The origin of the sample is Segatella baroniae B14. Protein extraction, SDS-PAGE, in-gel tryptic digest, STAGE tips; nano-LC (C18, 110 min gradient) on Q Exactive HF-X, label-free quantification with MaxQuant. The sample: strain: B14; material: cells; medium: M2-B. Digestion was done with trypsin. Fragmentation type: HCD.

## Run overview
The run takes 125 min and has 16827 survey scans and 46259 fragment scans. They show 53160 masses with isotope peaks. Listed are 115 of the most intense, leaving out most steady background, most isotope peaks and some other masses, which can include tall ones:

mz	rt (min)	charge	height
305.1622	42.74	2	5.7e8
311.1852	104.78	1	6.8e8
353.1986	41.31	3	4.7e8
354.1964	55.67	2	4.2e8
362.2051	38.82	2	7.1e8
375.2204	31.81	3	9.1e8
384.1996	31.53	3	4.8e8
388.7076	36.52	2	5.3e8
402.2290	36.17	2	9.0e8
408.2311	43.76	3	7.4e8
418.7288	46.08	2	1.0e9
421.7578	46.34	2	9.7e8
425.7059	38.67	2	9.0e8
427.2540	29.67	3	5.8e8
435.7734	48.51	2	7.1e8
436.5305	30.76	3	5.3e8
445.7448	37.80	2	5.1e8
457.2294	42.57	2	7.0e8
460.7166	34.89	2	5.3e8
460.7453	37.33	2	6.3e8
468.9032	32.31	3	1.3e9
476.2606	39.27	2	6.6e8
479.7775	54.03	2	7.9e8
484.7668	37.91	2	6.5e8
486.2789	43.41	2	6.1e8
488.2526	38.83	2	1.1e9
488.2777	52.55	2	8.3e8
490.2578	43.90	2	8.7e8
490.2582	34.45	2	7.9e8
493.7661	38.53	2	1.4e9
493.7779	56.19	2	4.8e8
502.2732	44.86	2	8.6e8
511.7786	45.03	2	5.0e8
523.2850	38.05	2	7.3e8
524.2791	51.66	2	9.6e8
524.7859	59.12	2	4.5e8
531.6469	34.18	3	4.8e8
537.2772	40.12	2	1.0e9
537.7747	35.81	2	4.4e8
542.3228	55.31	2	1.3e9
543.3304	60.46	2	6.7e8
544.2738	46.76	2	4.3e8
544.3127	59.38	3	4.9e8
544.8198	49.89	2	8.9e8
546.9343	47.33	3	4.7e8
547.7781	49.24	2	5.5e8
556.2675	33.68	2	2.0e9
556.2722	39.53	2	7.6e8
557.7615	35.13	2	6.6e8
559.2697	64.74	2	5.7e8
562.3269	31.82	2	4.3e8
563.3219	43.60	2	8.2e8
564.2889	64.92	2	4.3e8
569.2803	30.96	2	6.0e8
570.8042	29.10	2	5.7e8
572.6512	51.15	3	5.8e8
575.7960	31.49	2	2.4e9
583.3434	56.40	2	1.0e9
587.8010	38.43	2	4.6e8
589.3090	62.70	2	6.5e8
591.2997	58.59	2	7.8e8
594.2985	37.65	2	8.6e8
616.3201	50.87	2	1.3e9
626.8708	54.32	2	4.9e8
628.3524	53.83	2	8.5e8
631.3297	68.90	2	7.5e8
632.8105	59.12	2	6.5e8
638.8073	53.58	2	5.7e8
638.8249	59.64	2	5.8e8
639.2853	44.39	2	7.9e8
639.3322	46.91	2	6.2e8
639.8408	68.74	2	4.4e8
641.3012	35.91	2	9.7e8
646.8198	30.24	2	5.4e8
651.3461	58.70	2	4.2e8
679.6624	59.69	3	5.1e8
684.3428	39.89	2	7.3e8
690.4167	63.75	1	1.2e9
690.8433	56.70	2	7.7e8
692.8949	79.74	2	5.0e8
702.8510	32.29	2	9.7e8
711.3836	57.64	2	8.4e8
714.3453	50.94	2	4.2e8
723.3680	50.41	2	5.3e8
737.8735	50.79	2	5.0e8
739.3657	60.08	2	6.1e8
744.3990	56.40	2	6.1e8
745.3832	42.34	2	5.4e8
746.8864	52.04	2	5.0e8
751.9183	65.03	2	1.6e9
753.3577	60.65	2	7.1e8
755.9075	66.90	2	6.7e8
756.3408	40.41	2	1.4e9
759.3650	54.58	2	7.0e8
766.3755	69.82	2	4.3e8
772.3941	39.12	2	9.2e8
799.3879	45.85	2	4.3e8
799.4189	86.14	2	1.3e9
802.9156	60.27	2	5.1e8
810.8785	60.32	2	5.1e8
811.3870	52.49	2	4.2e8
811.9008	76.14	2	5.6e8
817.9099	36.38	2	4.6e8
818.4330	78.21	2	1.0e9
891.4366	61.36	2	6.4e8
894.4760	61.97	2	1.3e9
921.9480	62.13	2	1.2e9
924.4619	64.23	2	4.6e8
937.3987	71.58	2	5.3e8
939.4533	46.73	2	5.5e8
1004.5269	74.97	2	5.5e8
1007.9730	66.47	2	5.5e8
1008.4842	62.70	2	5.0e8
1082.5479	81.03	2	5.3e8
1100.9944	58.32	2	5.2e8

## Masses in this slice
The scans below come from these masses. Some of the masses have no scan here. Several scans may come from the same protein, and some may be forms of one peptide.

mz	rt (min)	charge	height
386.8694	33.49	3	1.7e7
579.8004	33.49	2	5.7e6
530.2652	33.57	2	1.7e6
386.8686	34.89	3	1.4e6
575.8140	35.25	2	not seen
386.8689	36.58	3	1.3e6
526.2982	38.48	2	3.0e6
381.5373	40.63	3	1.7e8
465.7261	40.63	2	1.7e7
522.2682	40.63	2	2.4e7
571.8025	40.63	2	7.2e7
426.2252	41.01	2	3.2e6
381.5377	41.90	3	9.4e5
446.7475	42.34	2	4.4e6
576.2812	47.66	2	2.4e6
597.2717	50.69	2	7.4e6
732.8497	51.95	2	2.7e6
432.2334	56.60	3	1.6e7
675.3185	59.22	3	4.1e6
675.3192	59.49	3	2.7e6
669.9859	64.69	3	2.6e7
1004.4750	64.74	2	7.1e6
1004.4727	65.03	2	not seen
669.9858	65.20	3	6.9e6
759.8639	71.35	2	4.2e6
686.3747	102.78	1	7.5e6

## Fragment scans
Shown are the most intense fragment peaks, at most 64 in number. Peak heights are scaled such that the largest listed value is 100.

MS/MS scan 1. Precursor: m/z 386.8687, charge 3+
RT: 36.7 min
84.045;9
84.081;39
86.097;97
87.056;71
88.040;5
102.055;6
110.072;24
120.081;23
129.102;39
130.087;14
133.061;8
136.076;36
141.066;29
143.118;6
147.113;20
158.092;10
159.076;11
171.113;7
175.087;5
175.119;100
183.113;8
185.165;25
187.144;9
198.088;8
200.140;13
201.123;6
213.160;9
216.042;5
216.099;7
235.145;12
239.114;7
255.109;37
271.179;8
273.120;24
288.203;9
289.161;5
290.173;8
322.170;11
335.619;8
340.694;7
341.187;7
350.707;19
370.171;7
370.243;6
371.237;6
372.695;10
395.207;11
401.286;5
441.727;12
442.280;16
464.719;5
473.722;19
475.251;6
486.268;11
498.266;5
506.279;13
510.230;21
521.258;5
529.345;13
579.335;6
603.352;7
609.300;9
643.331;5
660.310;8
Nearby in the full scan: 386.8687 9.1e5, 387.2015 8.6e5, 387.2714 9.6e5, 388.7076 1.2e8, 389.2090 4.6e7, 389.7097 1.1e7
Likeliest peptide: VLSDTHAM(ox)LR - 99%
Source protein: Fructan beta-(2,6)-fructosidase (sacC, D8DUL1, Segatella baroniae)
Annotated peaks:
175.12 y1
86.10 L/I immonium
185.17 a2
110.07 H immonium
473.72 y8 2+
442.28 y4-CH4SO
506.28 y4
441.73 y8-CH4SO 2+
322.17 y5 2+
372.70 y6 2+
158.09 y1-NH3
213.16 b2
288.20 y2
271.18 y2-NH3
290.17 y5-CH4SO 2+
340.69 y6-CH4SO 2+
579.34 y5-CH4SO
371.24 y3-CH4SO
643.33 y5
464.72 y8-H2O 2+
521.26 y9-H2O 2+
88.04 D immonium

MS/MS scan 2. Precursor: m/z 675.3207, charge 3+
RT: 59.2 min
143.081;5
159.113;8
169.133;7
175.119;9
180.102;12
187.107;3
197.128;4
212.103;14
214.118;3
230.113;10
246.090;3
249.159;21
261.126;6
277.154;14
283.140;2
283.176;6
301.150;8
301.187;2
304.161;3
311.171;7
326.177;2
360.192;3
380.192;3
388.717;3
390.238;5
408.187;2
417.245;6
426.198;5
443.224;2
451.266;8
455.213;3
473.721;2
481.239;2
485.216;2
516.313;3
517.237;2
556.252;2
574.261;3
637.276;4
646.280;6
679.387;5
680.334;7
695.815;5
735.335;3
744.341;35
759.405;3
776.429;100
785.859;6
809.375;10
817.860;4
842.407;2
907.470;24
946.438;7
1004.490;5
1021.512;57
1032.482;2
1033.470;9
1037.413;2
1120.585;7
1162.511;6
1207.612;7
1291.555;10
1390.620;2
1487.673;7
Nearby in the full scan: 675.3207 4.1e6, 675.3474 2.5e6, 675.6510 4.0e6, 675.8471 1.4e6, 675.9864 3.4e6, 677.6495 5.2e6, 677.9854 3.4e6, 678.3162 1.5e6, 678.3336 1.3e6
Likeliest peptide: YLLM(ox)PVEESHENDYIR - 99%
Source protein: Fructan beta-(2,6)-fructosidase (sacC, D8DUL1, Segatella baroniae)
Annotated peaks:
744.34 y12 2+
249.16 a2
277.15 b2
809.38 y6
1291.56 y10
1033.47 y8
175.12 y1
451.27 y3
946.44 y7
1487.67 y12
680.33 y5
646.28 y10 2+
785.86 y13-CH4SO 2+
1162.51 y9
390.24 b3
695.82 y11 2+
637.28 y10-H2O 2+
817.86 y13 2+
735.34 y12-H2O 2+
455.21 int PVEE
517.24 y8 2+
473.72 y7 2+
1390.62 y11
Apparently also in the isolation window: AASVNMPYVIER [z=2] - b2 143.08, b3 230.11, y2 304.16, y3 417.25, b5 443.22, y4 516.31, b6 574.26, y6 776.43, y7 907.47, y8 1021.51, y9 1120.59, y10 1207.61

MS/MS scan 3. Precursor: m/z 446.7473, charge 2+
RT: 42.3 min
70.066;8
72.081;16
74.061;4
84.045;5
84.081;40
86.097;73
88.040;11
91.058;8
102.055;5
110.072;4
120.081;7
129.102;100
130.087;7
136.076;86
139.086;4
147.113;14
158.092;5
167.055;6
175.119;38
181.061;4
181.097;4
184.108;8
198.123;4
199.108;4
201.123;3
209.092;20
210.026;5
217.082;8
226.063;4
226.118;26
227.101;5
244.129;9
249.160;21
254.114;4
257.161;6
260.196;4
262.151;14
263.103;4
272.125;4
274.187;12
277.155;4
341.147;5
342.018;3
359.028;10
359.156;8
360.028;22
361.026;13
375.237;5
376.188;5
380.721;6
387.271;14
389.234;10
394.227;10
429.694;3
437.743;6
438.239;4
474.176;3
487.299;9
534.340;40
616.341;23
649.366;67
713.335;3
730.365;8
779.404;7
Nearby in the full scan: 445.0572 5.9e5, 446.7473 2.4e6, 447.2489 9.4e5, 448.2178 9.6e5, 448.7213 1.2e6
Likeliest peptide: DKDFLVR - 99%
Source protein: phosphoglycolate phosphatase (PBR_1011, D8DV75, Segatella baroniae)
Annotated peaks:
86.10 L/I immonium
649.37 y5
84.08 K-NH3 immonium
534.34 y4
175.12 y1
226.12 b2-H2O
72.08 V immonium
387.27 y3
274.19 y2
88.04 a1
389.23 y6 2+
244.13 b2
359.16 b3
120.08 F immonium
380.72 y6-NH3 2+
257.16 y2-NH3
437.74 parent-H2O 2+
158.09 y1-NH3
227.10 b2-NH3
341.15 b3-H2O
376.19 int DFL
263.10 int DF
438.24 parent-NH3 2+

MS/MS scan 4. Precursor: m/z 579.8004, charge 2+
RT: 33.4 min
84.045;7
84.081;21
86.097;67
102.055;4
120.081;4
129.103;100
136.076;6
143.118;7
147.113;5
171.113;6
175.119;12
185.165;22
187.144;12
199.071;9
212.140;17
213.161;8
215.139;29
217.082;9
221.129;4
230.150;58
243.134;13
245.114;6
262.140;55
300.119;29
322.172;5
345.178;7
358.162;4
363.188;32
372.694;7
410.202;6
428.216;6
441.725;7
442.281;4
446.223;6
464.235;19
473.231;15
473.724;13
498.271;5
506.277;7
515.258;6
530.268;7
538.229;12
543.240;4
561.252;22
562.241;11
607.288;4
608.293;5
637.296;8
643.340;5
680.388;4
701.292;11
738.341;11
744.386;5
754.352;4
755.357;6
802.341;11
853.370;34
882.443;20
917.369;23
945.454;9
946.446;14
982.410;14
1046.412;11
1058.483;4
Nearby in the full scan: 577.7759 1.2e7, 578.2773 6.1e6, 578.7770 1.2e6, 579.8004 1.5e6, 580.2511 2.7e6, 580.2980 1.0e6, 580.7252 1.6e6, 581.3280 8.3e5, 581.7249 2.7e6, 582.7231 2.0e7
The same neutral mass as scan 1, in a different charge state, but 3 min earlier. Recurring here: scan 1's b2, y1, y4, y5, y5 2+, y6 2+ and y8 2+.
Likeliest peptide: VLSDTHAM(ox)LR - 99%
Source protein: Fructan beta-(2,6)-fructosidase (sacC, D8DUL1, Segatella baroniae)
Annotated peaks:
86.10 L/I immonium
185.17 a2
882.44 y8-CH4SO
946.45 y8
473.72 y8 2+
175.12 y1
213.16 b2
441.73 y8-CH4SO 2+
530.27 y9 2+
506.28 y4
372.69 y6 2+
643.34 y5
322.17 y5 2+
744.39 y6
498.27 y9-CH4SO 2+
680.39 y6-CH4SO
442.28 y4-CH4SO
Apparently also in the isolation window: IEDTYTM(ox)DR [z=2] - b2 243.13, b3 358.16, y4 538.23, y5 701.29, y6 802.34, y7 917.37, y8 1046.41

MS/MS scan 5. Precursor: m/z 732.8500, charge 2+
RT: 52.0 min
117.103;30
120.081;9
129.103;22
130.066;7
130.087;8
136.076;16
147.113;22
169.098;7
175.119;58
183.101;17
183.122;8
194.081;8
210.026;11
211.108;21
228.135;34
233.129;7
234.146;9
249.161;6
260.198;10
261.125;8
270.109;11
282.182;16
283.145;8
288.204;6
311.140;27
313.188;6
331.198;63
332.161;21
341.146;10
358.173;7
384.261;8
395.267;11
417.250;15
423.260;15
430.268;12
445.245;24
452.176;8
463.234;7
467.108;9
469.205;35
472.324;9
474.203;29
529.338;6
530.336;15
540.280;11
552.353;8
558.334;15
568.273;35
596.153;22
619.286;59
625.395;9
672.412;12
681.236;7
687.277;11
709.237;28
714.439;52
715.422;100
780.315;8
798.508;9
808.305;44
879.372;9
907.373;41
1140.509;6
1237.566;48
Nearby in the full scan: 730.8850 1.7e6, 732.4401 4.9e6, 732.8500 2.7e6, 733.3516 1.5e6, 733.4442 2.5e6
Likeliest peptide: none found

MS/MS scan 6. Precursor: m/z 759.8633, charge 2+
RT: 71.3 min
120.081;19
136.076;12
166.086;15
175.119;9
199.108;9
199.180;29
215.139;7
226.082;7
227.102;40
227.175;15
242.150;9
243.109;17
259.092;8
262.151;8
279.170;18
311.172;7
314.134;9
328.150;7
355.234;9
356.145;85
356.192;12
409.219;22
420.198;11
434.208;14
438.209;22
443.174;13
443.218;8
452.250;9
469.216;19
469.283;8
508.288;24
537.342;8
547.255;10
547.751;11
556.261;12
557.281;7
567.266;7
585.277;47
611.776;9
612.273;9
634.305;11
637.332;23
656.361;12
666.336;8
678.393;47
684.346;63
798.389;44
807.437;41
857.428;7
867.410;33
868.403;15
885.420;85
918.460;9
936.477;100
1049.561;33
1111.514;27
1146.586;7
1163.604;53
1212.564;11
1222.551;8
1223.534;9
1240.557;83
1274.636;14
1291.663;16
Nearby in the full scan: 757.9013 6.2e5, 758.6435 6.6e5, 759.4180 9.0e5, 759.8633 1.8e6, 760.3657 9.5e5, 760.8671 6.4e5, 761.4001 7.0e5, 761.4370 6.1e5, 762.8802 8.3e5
Likeliest peptide: HGGSVFVNSPEEIF - 99%
Source protein: phosphoglycolate phosphatase (PBR_1011, D8DV75, Segatella baroniae)
Annotated peaks:
356.15 int PEE
885.42 b9
1240.56 b12
684.35 b7
585.28 b6
798.39 b8
227.10 int PE
867.41 b9-H2O
1111.51 b11
438.21 b5
120.08 F immonium
279.17 y2
166.09 y1
434.21 b9-H2O 2+
443.17 int SPEE
556.26 b11 2+
420.20 b5-H2O
547.75 b11-NH3 2+
634.31 y5
1212.56 a12
547.26 b11-H2O 2+
314.13 int SPE
199.11 int PE-CO
1223.53 b12-NH3
612.27 b12-NH3 2+
611.78 b12-H2O 2+
443.22 b9 2+
259.09 int EE
666.34 b7-H2O
1222.55 b12-H2O
567.27 b6-H2O
857.43 a9
557.28 a6
Apparently also in the isolation window: LLQNIEEGIVFSR [z=2] - y1 175.12, b2 227.18, y2 262.15, b3 355.23, y3 409.22, y4 508.29, y6 678.39, y7 807.44, y8 936.48, y9 1049.56, y10 1163.60, y11 1291.66

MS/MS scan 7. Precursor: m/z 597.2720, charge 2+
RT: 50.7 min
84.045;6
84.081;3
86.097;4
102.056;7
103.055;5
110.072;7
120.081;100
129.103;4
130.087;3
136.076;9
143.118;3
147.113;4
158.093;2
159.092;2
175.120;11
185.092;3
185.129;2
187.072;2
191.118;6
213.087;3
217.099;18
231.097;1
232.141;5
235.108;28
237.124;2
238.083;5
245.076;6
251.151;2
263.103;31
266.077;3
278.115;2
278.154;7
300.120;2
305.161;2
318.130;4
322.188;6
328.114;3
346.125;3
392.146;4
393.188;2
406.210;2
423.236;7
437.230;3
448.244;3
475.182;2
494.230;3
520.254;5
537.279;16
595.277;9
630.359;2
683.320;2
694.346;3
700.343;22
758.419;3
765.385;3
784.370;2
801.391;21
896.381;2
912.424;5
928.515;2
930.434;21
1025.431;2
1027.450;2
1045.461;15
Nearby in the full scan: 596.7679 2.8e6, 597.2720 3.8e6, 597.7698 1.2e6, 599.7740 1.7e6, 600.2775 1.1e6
Likeliest peptide: FDETYNTFR as its M+1 isotope - 99%
Source protein: phosphoglycolate phosphatase (PBR_1011, D8DV75, Segatella baroniae)
Annotated peaks:
120.08 F immonium
263.10 b2
235.11 a2
700.34 y5
801.39 y6
930.43 y7
537.28 y4
1045.46 y8
175.12 y1
136.08 Y immonium
423.24 y3
102.06 E immonium
322.19 y2
245.08 int DE
84.05 E-H2O immonium
912.42 y7-H2O
520.25 y4-NH3
392.15 b3
346.13 int DET
328.11 int DET-H2O
213.09 int ET-H2O
1027.45 y8-H2O
305.16 y2-NH3
683.32 y5-NH3
158.09 y1-NH3
475.18 b4-H2O
278.12 int YN
784.37 y6-NH3
406.21 y3-NH3
231.10 int ET

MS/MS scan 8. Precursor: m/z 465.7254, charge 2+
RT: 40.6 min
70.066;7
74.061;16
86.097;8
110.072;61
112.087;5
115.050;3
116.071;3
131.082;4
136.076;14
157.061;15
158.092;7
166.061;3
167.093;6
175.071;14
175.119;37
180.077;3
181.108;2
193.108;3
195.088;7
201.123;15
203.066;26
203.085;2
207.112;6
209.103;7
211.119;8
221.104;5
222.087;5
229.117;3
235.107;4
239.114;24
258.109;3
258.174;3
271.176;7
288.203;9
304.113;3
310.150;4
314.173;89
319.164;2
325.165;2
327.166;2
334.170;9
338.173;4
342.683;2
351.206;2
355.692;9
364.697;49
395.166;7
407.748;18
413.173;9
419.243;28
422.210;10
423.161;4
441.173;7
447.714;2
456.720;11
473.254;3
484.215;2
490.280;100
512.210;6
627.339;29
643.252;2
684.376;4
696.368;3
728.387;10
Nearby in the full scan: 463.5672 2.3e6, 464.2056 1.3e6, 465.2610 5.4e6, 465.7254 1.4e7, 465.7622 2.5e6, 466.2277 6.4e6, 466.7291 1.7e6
Likeliest peptide: SDTHAMLR - 99%
Source protein: Fructan beta-(2,6)-fructosidase (sacC, D8DUL1, Segatella baroniae)
Annotated peaks:
490.28 y4
314.17 y5 2+
110.07 H immonium
364.70 y6 2+
175.12 y1
627.34 y5
419.24 y3
203.07 b2
239.11 int TH
74.06 T immonium
175.07 a2
456.72 parent-H2O 2+
728.39 y6
422.21 y7 2+
288.20 y2
355.69 y6-H2O 2+
86.10 L/I immonium
211.12 int TH-CO
441.17 b4
209.10 int HA
271.18 y2-NH3
158.09 y1-NH3
512.21 b5
112.09 R-NH3 immonium
221.10 int TH-H2O
310.15 int THA
423.16 b4-H2O
304.11 b3
473.25 y4-NH3
643.25 b6
203.09 int AM
181.11 int HA-CO
484.22 a5

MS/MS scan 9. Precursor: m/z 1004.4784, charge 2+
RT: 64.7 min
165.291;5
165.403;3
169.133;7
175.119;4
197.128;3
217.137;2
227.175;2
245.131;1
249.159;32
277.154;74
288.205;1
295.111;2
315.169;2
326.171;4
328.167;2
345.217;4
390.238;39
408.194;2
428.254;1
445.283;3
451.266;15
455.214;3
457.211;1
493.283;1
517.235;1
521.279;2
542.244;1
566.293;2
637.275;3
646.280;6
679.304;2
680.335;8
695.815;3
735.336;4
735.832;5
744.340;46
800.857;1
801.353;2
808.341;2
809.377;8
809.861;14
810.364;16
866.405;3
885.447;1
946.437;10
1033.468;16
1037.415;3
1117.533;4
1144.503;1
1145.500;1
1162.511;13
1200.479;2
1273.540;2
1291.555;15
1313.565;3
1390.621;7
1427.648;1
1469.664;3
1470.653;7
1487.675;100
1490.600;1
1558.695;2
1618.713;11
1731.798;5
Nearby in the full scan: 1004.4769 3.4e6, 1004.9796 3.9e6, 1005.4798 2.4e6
Against scan 2, the neutral mass is about 16.00 Da lighter. Shared peaks include scan 2's y8 2+, y9, y10, y10 2+, y11, y11 2+, y12 and y12 2+. Moved by the same mass, divided by the ion's charge: scan 2's y13 2+ to 809.86.
Likeliest peptide: YLLMPVEESHENDYIR - 99%
Source protein: Fructan beta-(2,6)-fructosidase (sacC, D8DUL1, Segatella baroniae)
Annotated peaks:
1487.68 y12
277.15 b2
744.34 y12 2+
390.24 b3
249.16 a2
1033.47 y8
810.36 y13 2+ M+1
451.27 y3
1291.56 y10
809.86 y13 2+
1162.51 y9
1618.71 y13
946.44 y7
680.34 y5
809.38 y6
1390.62 y11
169.13 int PV-CO
1470.65 y12-NH3
646.28 y10 2+
1731.80 y14
735.83 y12-NH3 2+
326.17 int PVE
175.12 y1
735.34 y12-H2O 2+
695.82 y11 2+
1469.66 y12-H2O
866.41 y14 2+
455.21 int PVEE
197.13 int PV
637.28 y10-H2O 2+
227.18 int LL
1273.54 y10-H2O
328.17 int MPV
217.14 int LM-CO
521.28 b4
566.29 y4
801.35 y13-NH3 2+
679.30 int PVEESH
800.86 y13-H2O 2+
245.13 int LM
1145.50 y9-H2O M+1
1144.50 y9-H2O
517.24 y8 2+
493.28 a4
288.21 y2
457.21 int MPVE
542.24 int PVEES

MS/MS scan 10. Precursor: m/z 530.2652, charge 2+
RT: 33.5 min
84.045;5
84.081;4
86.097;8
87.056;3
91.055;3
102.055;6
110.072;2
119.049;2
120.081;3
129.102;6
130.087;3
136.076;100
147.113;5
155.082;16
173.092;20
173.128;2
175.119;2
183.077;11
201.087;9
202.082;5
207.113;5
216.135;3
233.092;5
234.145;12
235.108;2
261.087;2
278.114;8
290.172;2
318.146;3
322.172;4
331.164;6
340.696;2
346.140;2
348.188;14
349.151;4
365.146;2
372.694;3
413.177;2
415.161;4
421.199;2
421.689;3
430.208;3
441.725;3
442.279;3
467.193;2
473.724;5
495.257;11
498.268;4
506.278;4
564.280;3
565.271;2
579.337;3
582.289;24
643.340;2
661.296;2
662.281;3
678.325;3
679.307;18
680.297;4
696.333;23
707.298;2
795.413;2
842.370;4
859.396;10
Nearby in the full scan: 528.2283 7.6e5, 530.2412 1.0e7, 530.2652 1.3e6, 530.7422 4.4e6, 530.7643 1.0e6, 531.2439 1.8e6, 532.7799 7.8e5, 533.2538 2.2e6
Relative to scan 1, the neutral mass is about 99.07 Da lighter. The peaks in common include scan 1's y1, y4, y5, y5 2+, y6 2+ and y8 2+.
Likeliest peptide: LSDTHAM(ox)LR - 90%
Source protein: Fructan beta-(2,6)-fructosidase (sacC, D8DUL1, Segatella baroniae)
Annotated peaks:
86.10 L/I immonium
473.72 y8 2+
506.28 y4
322.17 y5 2+
498.27 parent-CH4SO 2+
421.69 y7-NH3 2+
442.28 y4-CH4SO
372.69 y6 2+
441.73 y8-CH4SO 2+
579.34 y5-CH4SO
430.21 y7 2+
643.34 y5
795.41 y7-CH4SO
290.17 y5-CH4SO 2+
175.12 y1
173.13 a2
110.07 H immonium
340.70 y6-CH4SO 2+
421.20 y7-H2O 2+

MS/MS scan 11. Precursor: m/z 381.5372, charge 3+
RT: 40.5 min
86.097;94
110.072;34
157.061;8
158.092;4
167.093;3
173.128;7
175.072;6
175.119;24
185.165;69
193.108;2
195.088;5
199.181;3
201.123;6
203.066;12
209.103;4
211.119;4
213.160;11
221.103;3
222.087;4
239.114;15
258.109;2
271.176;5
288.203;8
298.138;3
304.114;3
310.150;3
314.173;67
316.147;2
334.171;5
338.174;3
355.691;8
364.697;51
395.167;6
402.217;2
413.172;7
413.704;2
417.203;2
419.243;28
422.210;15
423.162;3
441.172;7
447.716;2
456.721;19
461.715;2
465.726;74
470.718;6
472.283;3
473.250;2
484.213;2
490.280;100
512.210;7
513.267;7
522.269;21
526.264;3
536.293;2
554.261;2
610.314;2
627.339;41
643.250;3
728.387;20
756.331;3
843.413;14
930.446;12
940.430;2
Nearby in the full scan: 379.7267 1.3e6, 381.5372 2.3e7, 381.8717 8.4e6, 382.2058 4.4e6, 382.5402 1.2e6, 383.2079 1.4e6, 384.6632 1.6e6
Relative to scan 1, this peptide measures about 15.99 Da lighter. Recurring here: scan 1's b2, y1 and y2. Moved by the same mass, divided by the ion's charge: scan 1's y4 to 490.28, y5 to 627.34, y5 2+ to 314.17, y6 2+ to 364.70, y8 2+ to 465.73.
Likeliest peptide: VLSDTHAMLR - 99%
Source protein: Fructan beta-(2,6)-fructosidase (sacC, D8DUL1, Segatella baroniae)
Annotated peaks:
490.28 y4
86.10 L/I immonium
465.73 y8 2+
185.17 a2
314.17 y5 2+
364.70 y6 2+
627.34 y5
110.07 H immonium
419.24 y3
175.12 y1
522.27 y9 2+
728.39 y6
456.72 y8-H2O 2+
422.21 y7 2+
239.11 int TH
843.41 y7
203.07 int SD
930.45 y8
213.16 b2
355.69 y6-H2O 2+
288.20 y2
441.17 int SDTH
513.27 y9-H2O 2+
173.13 int LS-CO
175.07 int SD-CO
201.12 int LS
271.18 y2-NH3
211.12 int TH-CO
209.10 int HA
158.09 y1-NH3
310.15 int THA
304.11 int SDT
221.10 int TH-H2O
473.25 y4-NH3
610.31 y5-NH3
402.22 y3-NH3

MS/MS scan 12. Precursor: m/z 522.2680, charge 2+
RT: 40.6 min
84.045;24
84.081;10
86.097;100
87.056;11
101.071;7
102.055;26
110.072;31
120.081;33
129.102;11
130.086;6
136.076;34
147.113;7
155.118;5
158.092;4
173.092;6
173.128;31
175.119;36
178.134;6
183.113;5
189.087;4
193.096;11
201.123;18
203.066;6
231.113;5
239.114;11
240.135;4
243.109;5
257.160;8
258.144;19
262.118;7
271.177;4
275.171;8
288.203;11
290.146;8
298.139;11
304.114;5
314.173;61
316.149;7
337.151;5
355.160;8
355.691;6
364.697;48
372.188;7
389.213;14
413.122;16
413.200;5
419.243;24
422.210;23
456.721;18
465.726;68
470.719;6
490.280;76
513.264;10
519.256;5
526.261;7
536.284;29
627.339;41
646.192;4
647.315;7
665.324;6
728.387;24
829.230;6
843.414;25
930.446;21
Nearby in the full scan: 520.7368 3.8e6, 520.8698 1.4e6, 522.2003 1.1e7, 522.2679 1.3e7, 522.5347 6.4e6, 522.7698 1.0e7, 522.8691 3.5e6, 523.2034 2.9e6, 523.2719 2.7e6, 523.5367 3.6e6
Against scan 10, this peptide measures about 15.99 Da lighter. Shared peaks include scan 10's y1. Shifted by that mass, divided by the ion's charge: scan 10's y4 to 490.28, y5 to 627.34, y5 2+ to 314.17, y6 2+ to 364.70, y7 2+ to 422.21.
Likeliest peptide: LSDTHAMLR - 99%
Source protein: Fructan beta-(2,6)-fructosidase (sacC, D8DUL1, Segatella baroniae)
Annotated peaks:
86.10 L/I immonium
490.28 y4
465.73 y8 2+
314.17 y5 2+
364.70 y6 2+
627.34 y5
175.12 y1
110.07 H immonium
173.13 a2
843.41 y7
419.24 y3
728.39 y6
422.21 y7 2+
930.45 y8
456.72 y8-H2O 2+
201.12 b2
239.11 int TH
288.20 y2
298.14 b3-H2O
513.26 parent-H2O 2+
316.15 b3
203.07 int SD
355.69 y6-H2O 2+
183.11 b2-H2O
304.11 int SDT
158.09 y1-NH3
271.18 y2-NH3

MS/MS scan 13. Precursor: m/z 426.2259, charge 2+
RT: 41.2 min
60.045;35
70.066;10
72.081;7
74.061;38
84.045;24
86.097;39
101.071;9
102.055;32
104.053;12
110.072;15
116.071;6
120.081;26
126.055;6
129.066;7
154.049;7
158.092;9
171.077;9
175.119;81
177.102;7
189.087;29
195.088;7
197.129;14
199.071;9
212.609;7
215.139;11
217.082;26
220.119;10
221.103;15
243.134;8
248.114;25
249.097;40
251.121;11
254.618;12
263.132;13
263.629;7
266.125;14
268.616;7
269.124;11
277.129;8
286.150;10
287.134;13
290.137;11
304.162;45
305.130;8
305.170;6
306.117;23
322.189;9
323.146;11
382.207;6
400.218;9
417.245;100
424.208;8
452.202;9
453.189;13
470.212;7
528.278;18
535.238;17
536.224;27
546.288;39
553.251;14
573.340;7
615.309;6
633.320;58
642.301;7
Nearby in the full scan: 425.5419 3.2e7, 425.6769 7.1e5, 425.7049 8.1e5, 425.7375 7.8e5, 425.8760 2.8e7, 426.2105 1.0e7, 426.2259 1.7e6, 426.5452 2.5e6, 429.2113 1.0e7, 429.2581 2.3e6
Likeliest peptide: MFVGNGVK - 85%
Source protein: phosphoglycolate phosphatase (PBR_1011, D8DV75, Segatella baroniae)
Annotated peaks:
417.25 y4
120.08 F immonium
104.05 M immonium
251.12 a2
400.22 y4-NH3
72.08 V immonium
573.34 y6
Apparently also in the isolation window: QHGFTASELER [z=3] - y1 175.12, b2 266.13, y2 304.16, b3 323.15, b4 470.21, y4 546.29, y5 633.32, b6 642.30

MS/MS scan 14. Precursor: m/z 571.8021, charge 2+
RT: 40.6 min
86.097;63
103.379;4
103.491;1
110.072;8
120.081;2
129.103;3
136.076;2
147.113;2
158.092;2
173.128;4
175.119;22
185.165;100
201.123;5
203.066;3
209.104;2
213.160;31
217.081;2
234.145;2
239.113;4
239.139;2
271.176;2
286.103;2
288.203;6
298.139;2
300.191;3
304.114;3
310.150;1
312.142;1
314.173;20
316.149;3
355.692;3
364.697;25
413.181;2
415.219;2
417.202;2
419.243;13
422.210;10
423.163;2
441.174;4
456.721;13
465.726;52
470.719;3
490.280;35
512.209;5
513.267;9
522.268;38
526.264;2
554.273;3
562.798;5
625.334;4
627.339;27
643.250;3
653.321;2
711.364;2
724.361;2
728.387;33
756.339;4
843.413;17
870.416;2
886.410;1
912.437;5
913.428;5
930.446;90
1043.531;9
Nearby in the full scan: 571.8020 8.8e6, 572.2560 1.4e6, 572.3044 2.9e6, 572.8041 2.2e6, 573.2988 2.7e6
Same neutral mass as scan 11, at another charge and at about the same time. Recurring here: scan 11's y5 2+, y6, y6 2+, y7, y7 2+, y8, y8 2+ and y9 2+.
Likeliest peptide: VLSDTHAMLR - 99%
Source protein: Fructan beta-(2,6)-fructosidase (sacC, D8DUL1, Segatella baroniae)
Annotated peaks:
185.17 a2
930.45 y8
86.10 L/I immonium
465.73 y8 2+
522.27 y9 2+
490.28 y4
728.39 y6
213.16 b2
627.34 y5
364.70 y6 2+
175.12 y1
314.17 y5 2+
843.41 y7
456.72 y8-H2O 2+
419.24 y3
422.21 y7 2+
1043.53 y9
513.27 y9-H2O 2+
110.07 H immonium
288.20 y2
562.80 parent-H2O 2+
912.44 y8-H2O
201.12 int LS
913.43 y8-NH3
625.33 a6
239.11 int TH
173.13 int LS-CO
441.17 int SDTH
300.19 b3
203.07 int SD
304.11 int SDT
355.69 y6-H2O 2+
316.15 int LSD
298.14 int LSD-H2O
158.09 y1-NH3
271.18 y2-NH3
209.10 int HA
653.32 b6
217.08 int DT
724.36 b7
286.10 int SDT-H2O
711.36 y6-NH3
415.22 b4
310.15 int THA

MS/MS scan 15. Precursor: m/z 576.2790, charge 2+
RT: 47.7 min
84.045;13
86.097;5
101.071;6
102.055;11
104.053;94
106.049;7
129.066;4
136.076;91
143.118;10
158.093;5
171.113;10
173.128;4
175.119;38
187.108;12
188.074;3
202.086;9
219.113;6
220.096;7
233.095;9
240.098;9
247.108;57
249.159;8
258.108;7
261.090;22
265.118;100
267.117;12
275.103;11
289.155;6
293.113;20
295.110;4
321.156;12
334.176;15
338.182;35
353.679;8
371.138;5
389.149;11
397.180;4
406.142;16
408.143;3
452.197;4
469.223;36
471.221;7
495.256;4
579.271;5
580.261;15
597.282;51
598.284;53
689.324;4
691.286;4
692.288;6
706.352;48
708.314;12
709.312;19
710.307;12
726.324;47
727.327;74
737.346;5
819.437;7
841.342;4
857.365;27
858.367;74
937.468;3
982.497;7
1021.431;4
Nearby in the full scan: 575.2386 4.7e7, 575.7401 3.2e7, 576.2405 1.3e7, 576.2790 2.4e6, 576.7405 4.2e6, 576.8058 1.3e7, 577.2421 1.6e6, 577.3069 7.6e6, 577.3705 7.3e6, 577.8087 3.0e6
Likeliest peptide: DVTVEQADFK - 45%
Source protein: Putative RNA methylase (PBR_2850, D8DT97, Segatella baroniae), if the peptide is right
Annotated peaks:
858.37 b8
726.32 b7-NH3
84.05 E-H2O immonium
187.11 a2
102.06 E immonium
101.07 Q immonium
737.35 y6
841.34 b8-NH3
937.47 y8
Apparently also in the isolation window: VAYLPNGQYK [z=2] - b2 171.11, b3 334.18, y4 495.26, y6 706.35, y7 819.44, y8 982.50

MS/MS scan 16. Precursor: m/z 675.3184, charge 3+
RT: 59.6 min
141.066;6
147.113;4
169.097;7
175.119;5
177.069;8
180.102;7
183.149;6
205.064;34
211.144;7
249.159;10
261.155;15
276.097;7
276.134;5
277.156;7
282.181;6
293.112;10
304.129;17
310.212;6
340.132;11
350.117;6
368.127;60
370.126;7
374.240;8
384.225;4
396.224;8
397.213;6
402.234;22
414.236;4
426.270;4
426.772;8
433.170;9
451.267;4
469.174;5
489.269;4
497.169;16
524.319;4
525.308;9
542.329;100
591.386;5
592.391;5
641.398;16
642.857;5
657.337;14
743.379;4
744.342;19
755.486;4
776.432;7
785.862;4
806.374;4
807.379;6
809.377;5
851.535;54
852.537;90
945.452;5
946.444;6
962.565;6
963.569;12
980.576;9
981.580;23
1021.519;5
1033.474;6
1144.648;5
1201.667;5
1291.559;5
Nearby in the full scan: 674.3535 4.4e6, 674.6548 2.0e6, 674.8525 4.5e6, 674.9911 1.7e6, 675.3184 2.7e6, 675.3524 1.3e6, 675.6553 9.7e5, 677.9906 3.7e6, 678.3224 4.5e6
The same precursor as scan 2 and at about the same time. Shared peaks include scan 2's b2, y1, y3, y6, y7, y8, y10 and y12 2+.
Likeliest peptide: YLLM(ox)PVEESHENDYIR - 90%
Source protein: Fructan beta-(2,6)-fructosidase (sacC, D8DUL1, Segatella baroniae)
Annotated peaks:
744.34 y12 2+
249.16 a2
277.16 b2
946.44 y7
1033.47 y8
1291.56 y10
809.38 y6
175.12 y1
451.27 y3
Apparently also in the isolation window: M(ox)GYEPIVPALNK [z=2] - y1 147.11, b2 205.06, y2 261.16, b3 368.13, y3 374.24, b4 497.17, y5 542.33, y6 641.40, b7 806.37, y8 851.54, y9 980.58

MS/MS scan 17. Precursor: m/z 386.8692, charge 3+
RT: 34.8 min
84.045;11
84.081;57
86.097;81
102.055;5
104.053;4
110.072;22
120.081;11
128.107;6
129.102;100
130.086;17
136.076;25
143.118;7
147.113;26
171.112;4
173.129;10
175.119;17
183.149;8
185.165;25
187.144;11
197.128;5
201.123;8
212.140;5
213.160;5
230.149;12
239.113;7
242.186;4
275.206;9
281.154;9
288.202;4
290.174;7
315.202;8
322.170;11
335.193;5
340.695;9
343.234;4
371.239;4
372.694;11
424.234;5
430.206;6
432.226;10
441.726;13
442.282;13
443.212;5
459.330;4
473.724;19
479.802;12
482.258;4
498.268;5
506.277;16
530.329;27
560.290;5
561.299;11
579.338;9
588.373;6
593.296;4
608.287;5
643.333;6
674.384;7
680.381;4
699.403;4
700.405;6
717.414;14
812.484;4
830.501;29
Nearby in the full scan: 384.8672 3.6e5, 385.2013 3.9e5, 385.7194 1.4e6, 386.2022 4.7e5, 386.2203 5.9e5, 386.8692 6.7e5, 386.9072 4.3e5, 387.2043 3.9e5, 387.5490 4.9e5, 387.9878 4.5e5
The same neutral mass as scan 4, in a different charge state. Recurring here: scan 4's b2, y1, y4, y5, y5 2+, y6 2+ and y8 2+.
Likeliest peptide: VLSDTHAM(ox)LR - 99%
Source protein: Fructan beta-(2,6)-fructosidase (sacC, D8DUL1, Segatella baroniae)
Annotated peaks:
86.10 L/I immonium
185.17 a2
110.07 H immonium
473.72 y8 2+
175.12 y1
506.28 y4
441.73 y8-CH4SO 2+
322.17 y5 2+
372.69 y6 2+
340.70 y6-CH4SO 2+
579.34 y5-CH4SO
290.17 y5-CH4SO 2+
643.33 y5
430.21 y7 2+
213.16 b2
371.24 y3-CH4SO
288.20 y2
680.38 y6-CH4SO
104.05 M immonium
Apparently also in the isolation window: VTKIEEALKK [z=3] - y1 147.11, b2 201.12, y2 275.21, y4 459.33, y5 588.37, y6 717.41, y7 830.50

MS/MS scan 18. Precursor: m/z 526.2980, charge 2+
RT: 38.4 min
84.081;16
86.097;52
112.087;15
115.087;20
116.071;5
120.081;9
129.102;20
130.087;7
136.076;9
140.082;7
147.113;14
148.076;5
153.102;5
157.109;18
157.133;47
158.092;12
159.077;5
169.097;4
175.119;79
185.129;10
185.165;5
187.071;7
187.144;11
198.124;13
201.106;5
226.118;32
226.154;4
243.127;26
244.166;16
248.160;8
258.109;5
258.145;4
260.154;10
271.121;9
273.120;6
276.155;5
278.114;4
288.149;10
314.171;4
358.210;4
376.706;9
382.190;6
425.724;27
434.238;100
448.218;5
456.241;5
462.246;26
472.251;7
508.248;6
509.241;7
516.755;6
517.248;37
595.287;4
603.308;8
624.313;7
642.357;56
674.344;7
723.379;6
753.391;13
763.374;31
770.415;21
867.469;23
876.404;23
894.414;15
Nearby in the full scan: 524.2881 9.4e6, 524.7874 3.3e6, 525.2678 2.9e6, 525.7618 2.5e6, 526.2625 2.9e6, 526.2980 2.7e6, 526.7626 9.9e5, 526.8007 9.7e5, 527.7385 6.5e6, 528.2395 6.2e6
Likeliest peptide: AIPQGLNNPK - 99%
Source protein: phosphoglycolate phosphatase (PBR_1011, D8DV75, Segatella baroniae)
Annotated peaks:
434.24 y8 2+
642.36 y6
86.10 L/I immonium
157.13 a2
425.72 y8-NH3 2+
867.47 y8
770.42 y7
129.10 y1-H2O
84.08 K-NH3 immonium
244.17 y2
147.11 y1
753.39 y7-NH3
185.13 b2
624.31 int PQGLNN
130.09 y1-NH3
472.25 y4
226.15 y2-H2O
358.21 y3

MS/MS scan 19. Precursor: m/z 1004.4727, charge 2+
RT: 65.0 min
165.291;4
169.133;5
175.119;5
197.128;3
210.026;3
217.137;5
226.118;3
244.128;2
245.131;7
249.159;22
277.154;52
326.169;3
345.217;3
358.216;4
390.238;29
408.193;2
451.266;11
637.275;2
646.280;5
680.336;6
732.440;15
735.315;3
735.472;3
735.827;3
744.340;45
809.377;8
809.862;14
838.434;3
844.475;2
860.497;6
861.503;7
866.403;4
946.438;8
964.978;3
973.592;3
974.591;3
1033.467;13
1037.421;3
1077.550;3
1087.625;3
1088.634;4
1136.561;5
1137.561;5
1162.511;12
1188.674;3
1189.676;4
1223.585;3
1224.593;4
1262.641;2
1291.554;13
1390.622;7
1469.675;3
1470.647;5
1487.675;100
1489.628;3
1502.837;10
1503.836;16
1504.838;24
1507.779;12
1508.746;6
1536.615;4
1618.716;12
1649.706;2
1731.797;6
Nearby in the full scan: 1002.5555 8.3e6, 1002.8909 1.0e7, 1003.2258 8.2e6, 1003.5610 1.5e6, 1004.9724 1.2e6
Same precursor as scan 9 and at about the same time. Shared peaks include that scan's y10 2+, y11, y12, y12 2+, y13, y13 2+, y14 and y14 2+.
Likeliest peptide: YLLMPVEESHENDYIR - 99%
Source protein: Fructan beta-(2,6)-fructosidase (sacC, D8DUL1, Segatella baroniae)
Annotated peaks:
1487.68 y12
277.15 b2
744.34 y12 2+
390.24 b3
249.16 a2
809.86 y13 2+
1291.55 y10
1033.47 y8
1618.72 y13
1162.51 y9
451.27 y3
809.38 y6
946.44 y7
245.13 int LM
1390.62 y11
680.34 y5
1731.80 y14
217.14 int LM-CO
169.13 int PV-CO
646.28 y10 2+
175.12 y1
1470.65 y12-NH3
358.22 int LLM
866.40 y14 2+
326.17 int PVE
735.83 y12-NH3 2+
1469.68 y12-H2O
197.13 int PV
637.28 y10-H2O 2+

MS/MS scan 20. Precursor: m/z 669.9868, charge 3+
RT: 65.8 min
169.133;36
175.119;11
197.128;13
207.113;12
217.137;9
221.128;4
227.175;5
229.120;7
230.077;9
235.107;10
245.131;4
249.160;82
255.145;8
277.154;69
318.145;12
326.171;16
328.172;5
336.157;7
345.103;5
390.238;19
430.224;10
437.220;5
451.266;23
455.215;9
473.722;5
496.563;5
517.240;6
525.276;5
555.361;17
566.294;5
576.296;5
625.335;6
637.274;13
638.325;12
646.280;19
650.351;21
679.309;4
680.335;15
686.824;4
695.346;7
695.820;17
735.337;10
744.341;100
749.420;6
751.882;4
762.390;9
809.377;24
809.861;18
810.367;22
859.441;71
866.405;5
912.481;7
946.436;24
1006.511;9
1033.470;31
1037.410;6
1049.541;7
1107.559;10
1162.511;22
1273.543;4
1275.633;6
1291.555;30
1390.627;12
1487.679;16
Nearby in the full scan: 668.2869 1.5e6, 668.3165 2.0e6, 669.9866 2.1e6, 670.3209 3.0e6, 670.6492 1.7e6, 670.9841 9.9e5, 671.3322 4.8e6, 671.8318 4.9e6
The same neutral mass as scan 9, in a different charge state. Shared peaks include scan 9's y10, y10 2+, y11, y11 2+, y12, y12 2+, y13 2+ and y14 2+.
Likeliest peptide: YLLMPVEESHENDYIR - 99%
Source protein: Fructan beta-(2,6)-fructosidase (sacC, D8DUL1, Segatella baroniae)
Annotated peaks:
744.34 y12 2+
249.16 a2
277.15 b2
169.13 int PV-CO
1033.47 y8
1291.56 y10
946.44 y7
809.38 y6
451.27 y3
1162.51 y9
810.37 y13 2+ M+1
390.24 b3
646.28 y10 2+
809.86 y13 2+
695.82 y11 2+
326.17 int PVE
1487.68 y12
680.34 y5
637.27 y10-H2O 2+
197.13 int PV
1390.63 y11
175.12 y1
735.34 y12-H2O 2+
455.22 int PVEE
217.14 int LM-CO
229.12 int VE
517.24 y8 2+
866.41 y14 2+
328.17 int MPV
473.72 y7 2+
566.29 y4
227.18 int LL
679.31 int PVEESH
1273.54 y10-H2O
245.13 int LM
Apparently also in the isolation window: NDDYINPEHYVPTSFAK [z=3] - b2 230.08, b3 345.10, y6 650.35, y7 749.42, y8 912.48, y9 1049.54, y11 1275.63

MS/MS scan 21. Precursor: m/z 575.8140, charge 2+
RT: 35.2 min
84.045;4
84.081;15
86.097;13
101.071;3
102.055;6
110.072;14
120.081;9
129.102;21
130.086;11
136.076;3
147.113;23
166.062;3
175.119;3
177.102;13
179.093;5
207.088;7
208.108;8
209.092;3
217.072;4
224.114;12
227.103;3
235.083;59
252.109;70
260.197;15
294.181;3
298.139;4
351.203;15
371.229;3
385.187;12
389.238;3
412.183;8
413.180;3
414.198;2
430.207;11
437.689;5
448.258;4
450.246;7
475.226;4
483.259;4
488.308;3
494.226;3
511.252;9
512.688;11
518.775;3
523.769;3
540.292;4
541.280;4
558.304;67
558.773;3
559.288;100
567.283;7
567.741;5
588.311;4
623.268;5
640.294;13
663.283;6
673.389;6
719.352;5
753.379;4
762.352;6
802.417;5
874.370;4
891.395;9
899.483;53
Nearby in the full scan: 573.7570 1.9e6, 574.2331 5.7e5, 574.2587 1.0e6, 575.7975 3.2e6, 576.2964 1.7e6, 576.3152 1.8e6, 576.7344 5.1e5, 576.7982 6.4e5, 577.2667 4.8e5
Likeliest peptide: no peptide assigned
Seems to contain ions of: NHPEANVEIK [z=2] - y1 147.11, b2 252.11, y2 260.20, y3 389.24, y4 488.31, b6 663.28, y6 673.39, b7 762.35, b8 891.40, y8 899.48

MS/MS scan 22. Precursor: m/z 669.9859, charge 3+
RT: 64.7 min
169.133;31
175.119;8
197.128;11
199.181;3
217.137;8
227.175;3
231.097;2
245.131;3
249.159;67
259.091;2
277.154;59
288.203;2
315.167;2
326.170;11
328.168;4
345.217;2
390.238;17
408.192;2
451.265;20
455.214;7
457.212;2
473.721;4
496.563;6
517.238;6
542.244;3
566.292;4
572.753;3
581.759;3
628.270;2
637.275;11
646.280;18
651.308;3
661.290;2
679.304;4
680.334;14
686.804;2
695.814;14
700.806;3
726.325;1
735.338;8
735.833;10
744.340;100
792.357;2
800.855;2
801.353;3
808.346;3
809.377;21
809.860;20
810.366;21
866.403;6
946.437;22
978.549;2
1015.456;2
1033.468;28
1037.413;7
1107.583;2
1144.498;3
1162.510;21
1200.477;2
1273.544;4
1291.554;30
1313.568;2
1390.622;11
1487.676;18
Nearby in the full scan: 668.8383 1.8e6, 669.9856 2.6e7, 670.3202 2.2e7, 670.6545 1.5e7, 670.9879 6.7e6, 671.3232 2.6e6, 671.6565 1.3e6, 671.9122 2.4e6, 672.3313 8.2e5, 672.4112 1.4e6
Same precursor as scan 20. Recurring here: scan 20's y10, y10 2+, y11, y11 2+, y12, y12 2+, y13 2+ and y14 2+.
Likeliest peptide: YLLMPVEESHENDYIR - 99%
Source protein: Fructan beta-(2,6)-fructosidase (sacC, D8DUL1, Segatella baroniae)
Annotated peaks:
744.34 y12 2+
249.16 a2
277.15 b2
169.13 int PV-CO
1291.55 y10
1033.47 y8
946.44 y7
810.37 y13 2+ M+1
1162.51 y9
809.38 y6
451.27 y3
809.86 y13 2+
1487.68 y12
646.28 y10 2+
390.24 b3
695.81 y11 2+
680.33 y5
197.13 int PV
326.17 int PVE
637.28 y10-H2O 2+
1390.62 y11
735.83 y12-NH3 2+
735.34 y12-H2O 2+
175.12 y1
217.14 int LM-CO
455.21 int PVEE
866.40 y14 2+
517.24 y8 2+
473.72 y7 2+
1273.54 y10-H2O
328.17 int MPV
679.30 int PVEESH
566.29 y4
801.35 y13-NH3 2+
581.76 y9 2+
227.18 int LL
1144.50 y9-H2O
542.24 int PVEES
199.18 int LL-CO
572.75 y9-H2O 2+
245.13 int LM
288.20 y2
800.86 y13-H2O 2+
1015.46 y8-H2O
457.21 int MPVE
792.36 y6-NH3
259.09 int EE
686.80 y11-H2O 2+
231.10 int EE-CO

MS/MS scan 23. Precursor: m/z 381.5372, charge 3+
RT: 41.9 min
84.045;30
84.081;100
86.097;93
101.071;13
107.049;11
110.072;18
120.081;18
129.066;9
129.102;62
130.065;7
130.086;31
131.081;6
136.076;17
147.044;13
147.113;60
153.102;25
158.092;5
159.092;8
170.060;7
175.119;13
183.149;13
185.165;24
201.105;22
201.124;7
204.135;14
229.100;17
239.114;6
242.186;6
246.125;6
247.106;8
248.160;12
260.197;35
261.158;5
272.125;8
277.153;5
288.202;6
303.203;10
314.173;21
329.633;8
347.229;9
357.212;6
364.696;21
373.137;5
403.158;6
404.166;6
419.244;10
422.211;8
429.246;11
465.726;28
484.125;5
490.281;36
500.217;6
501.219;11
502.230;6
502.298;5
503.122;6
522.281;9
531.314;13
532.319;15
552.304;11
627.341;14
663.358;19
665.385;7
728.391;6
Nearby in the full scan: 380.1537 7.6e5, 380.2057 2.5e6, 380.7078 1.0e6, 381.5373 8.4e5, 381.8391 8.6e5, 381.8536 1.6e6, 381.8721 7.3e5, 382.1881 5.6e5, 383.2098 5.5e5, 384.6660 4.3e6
Same precursor as scan 11. The peaks in common include that scan's y3, y4, y5, y5 2+, y6, y6 2+, y7 2+ and y8 2+.
Likeliest peptide: VLSDTHAMLR - 99%
Source protein: Fructan beta-(2,6)-fructosidase (sacC, D8DUL1, Segatella baroniae)
Annotated peaks:
86.10 L/I immonium
490.28 y4
465.73 y8 2+
185.17 a2
364.70 y6 2+
314.17 y5 2+
110.07 H immonium
627.34 y5
175.12 y1
419.24 y3
422.21 y7 2+
288.20 y2
728.39 y6
158.09 y1-NH3

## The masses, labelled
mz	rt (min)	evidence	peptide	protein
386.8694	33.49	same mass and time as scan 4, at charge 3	VLSDTHAM(ox)LR	sacC
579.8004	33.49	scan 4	VLSDTHAM(ox)LR	sacC
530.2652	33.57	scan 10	LSDTHAM(ox)LR	sacC
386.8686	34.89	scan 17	VLSDTHAM(ox)LR	sacC
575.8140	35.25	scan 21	unlabelled	-
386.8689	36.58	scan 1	VLSDTHAM(ox)LR	sacC
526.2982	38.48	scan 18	AIPQGLNNPK	phosphoglycolate phosphatase (D8DV75)
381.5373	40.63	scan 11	VLSDTHAMLR	sacC
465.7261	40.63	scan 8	SDTHAMLR	sacC
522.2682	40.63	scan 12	LSDTHAMLR	sacC
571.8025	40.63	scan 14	VLSDTHAMLR	sacC
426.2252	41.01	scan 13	MFVGNGVK	phosphoglycolate phosphatase (D8DV75)
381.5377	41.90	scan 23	VLSDTHAMLR	sacC
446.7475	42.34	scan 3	DKDFLVR	phosphoglycolate phosphatase (D8DV75)
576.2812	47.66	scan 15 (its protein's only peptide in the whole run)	DVTVEQADFK (only a guess)	Putative RNA methylase (D8DT97), if the peptide is right (rests on one peptide)
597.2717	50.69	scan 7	FDETYNTFR as its M+1 isotope	phosphoglycolate phosphatase (D8DV75)
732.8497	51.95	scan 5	unlabelled	-
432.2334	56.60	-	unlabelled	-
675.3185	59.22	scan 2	YLLM(ox)PVEESHENDYIR	sacC
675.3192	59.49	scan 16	YLLM(ox)PVEESHENDYIR	sacC
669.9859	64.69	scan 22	YLLMPVEESHENDYIR	sacC
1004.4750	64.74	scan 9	YLLMPVEESHENDYIR	sacC
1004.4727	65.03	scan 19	YLLMPVEESHENDYIR	sacC
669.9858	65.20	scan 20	YLLMPVEESHENDYIR	sacC
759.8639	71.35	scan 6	HGGSVFVNSPEEIF	phosphoglycolate phosphatase (D8DV75)
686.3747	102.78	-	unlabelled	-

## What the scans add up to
- Scans 1, 2, 4, 8, 9, 10, 11, 12, 14, 16, 17, 19, 20, 22 and 23: 4 peptides of Fructan beta-(2,6)-fructosidase (sacC, D8DUL1, Segatella baroniae). These scans cover residues 27-36 and 43-58 of its 578 residues.
- Scans 3, 6, 7, 13 and 18: 5 peptides of phosphoglycolate phosphatase (PBR_1011, D8DV75, Segatella baroniae). These scans cover residues 72-79, 85-103 and 219-239 of its 239 residues.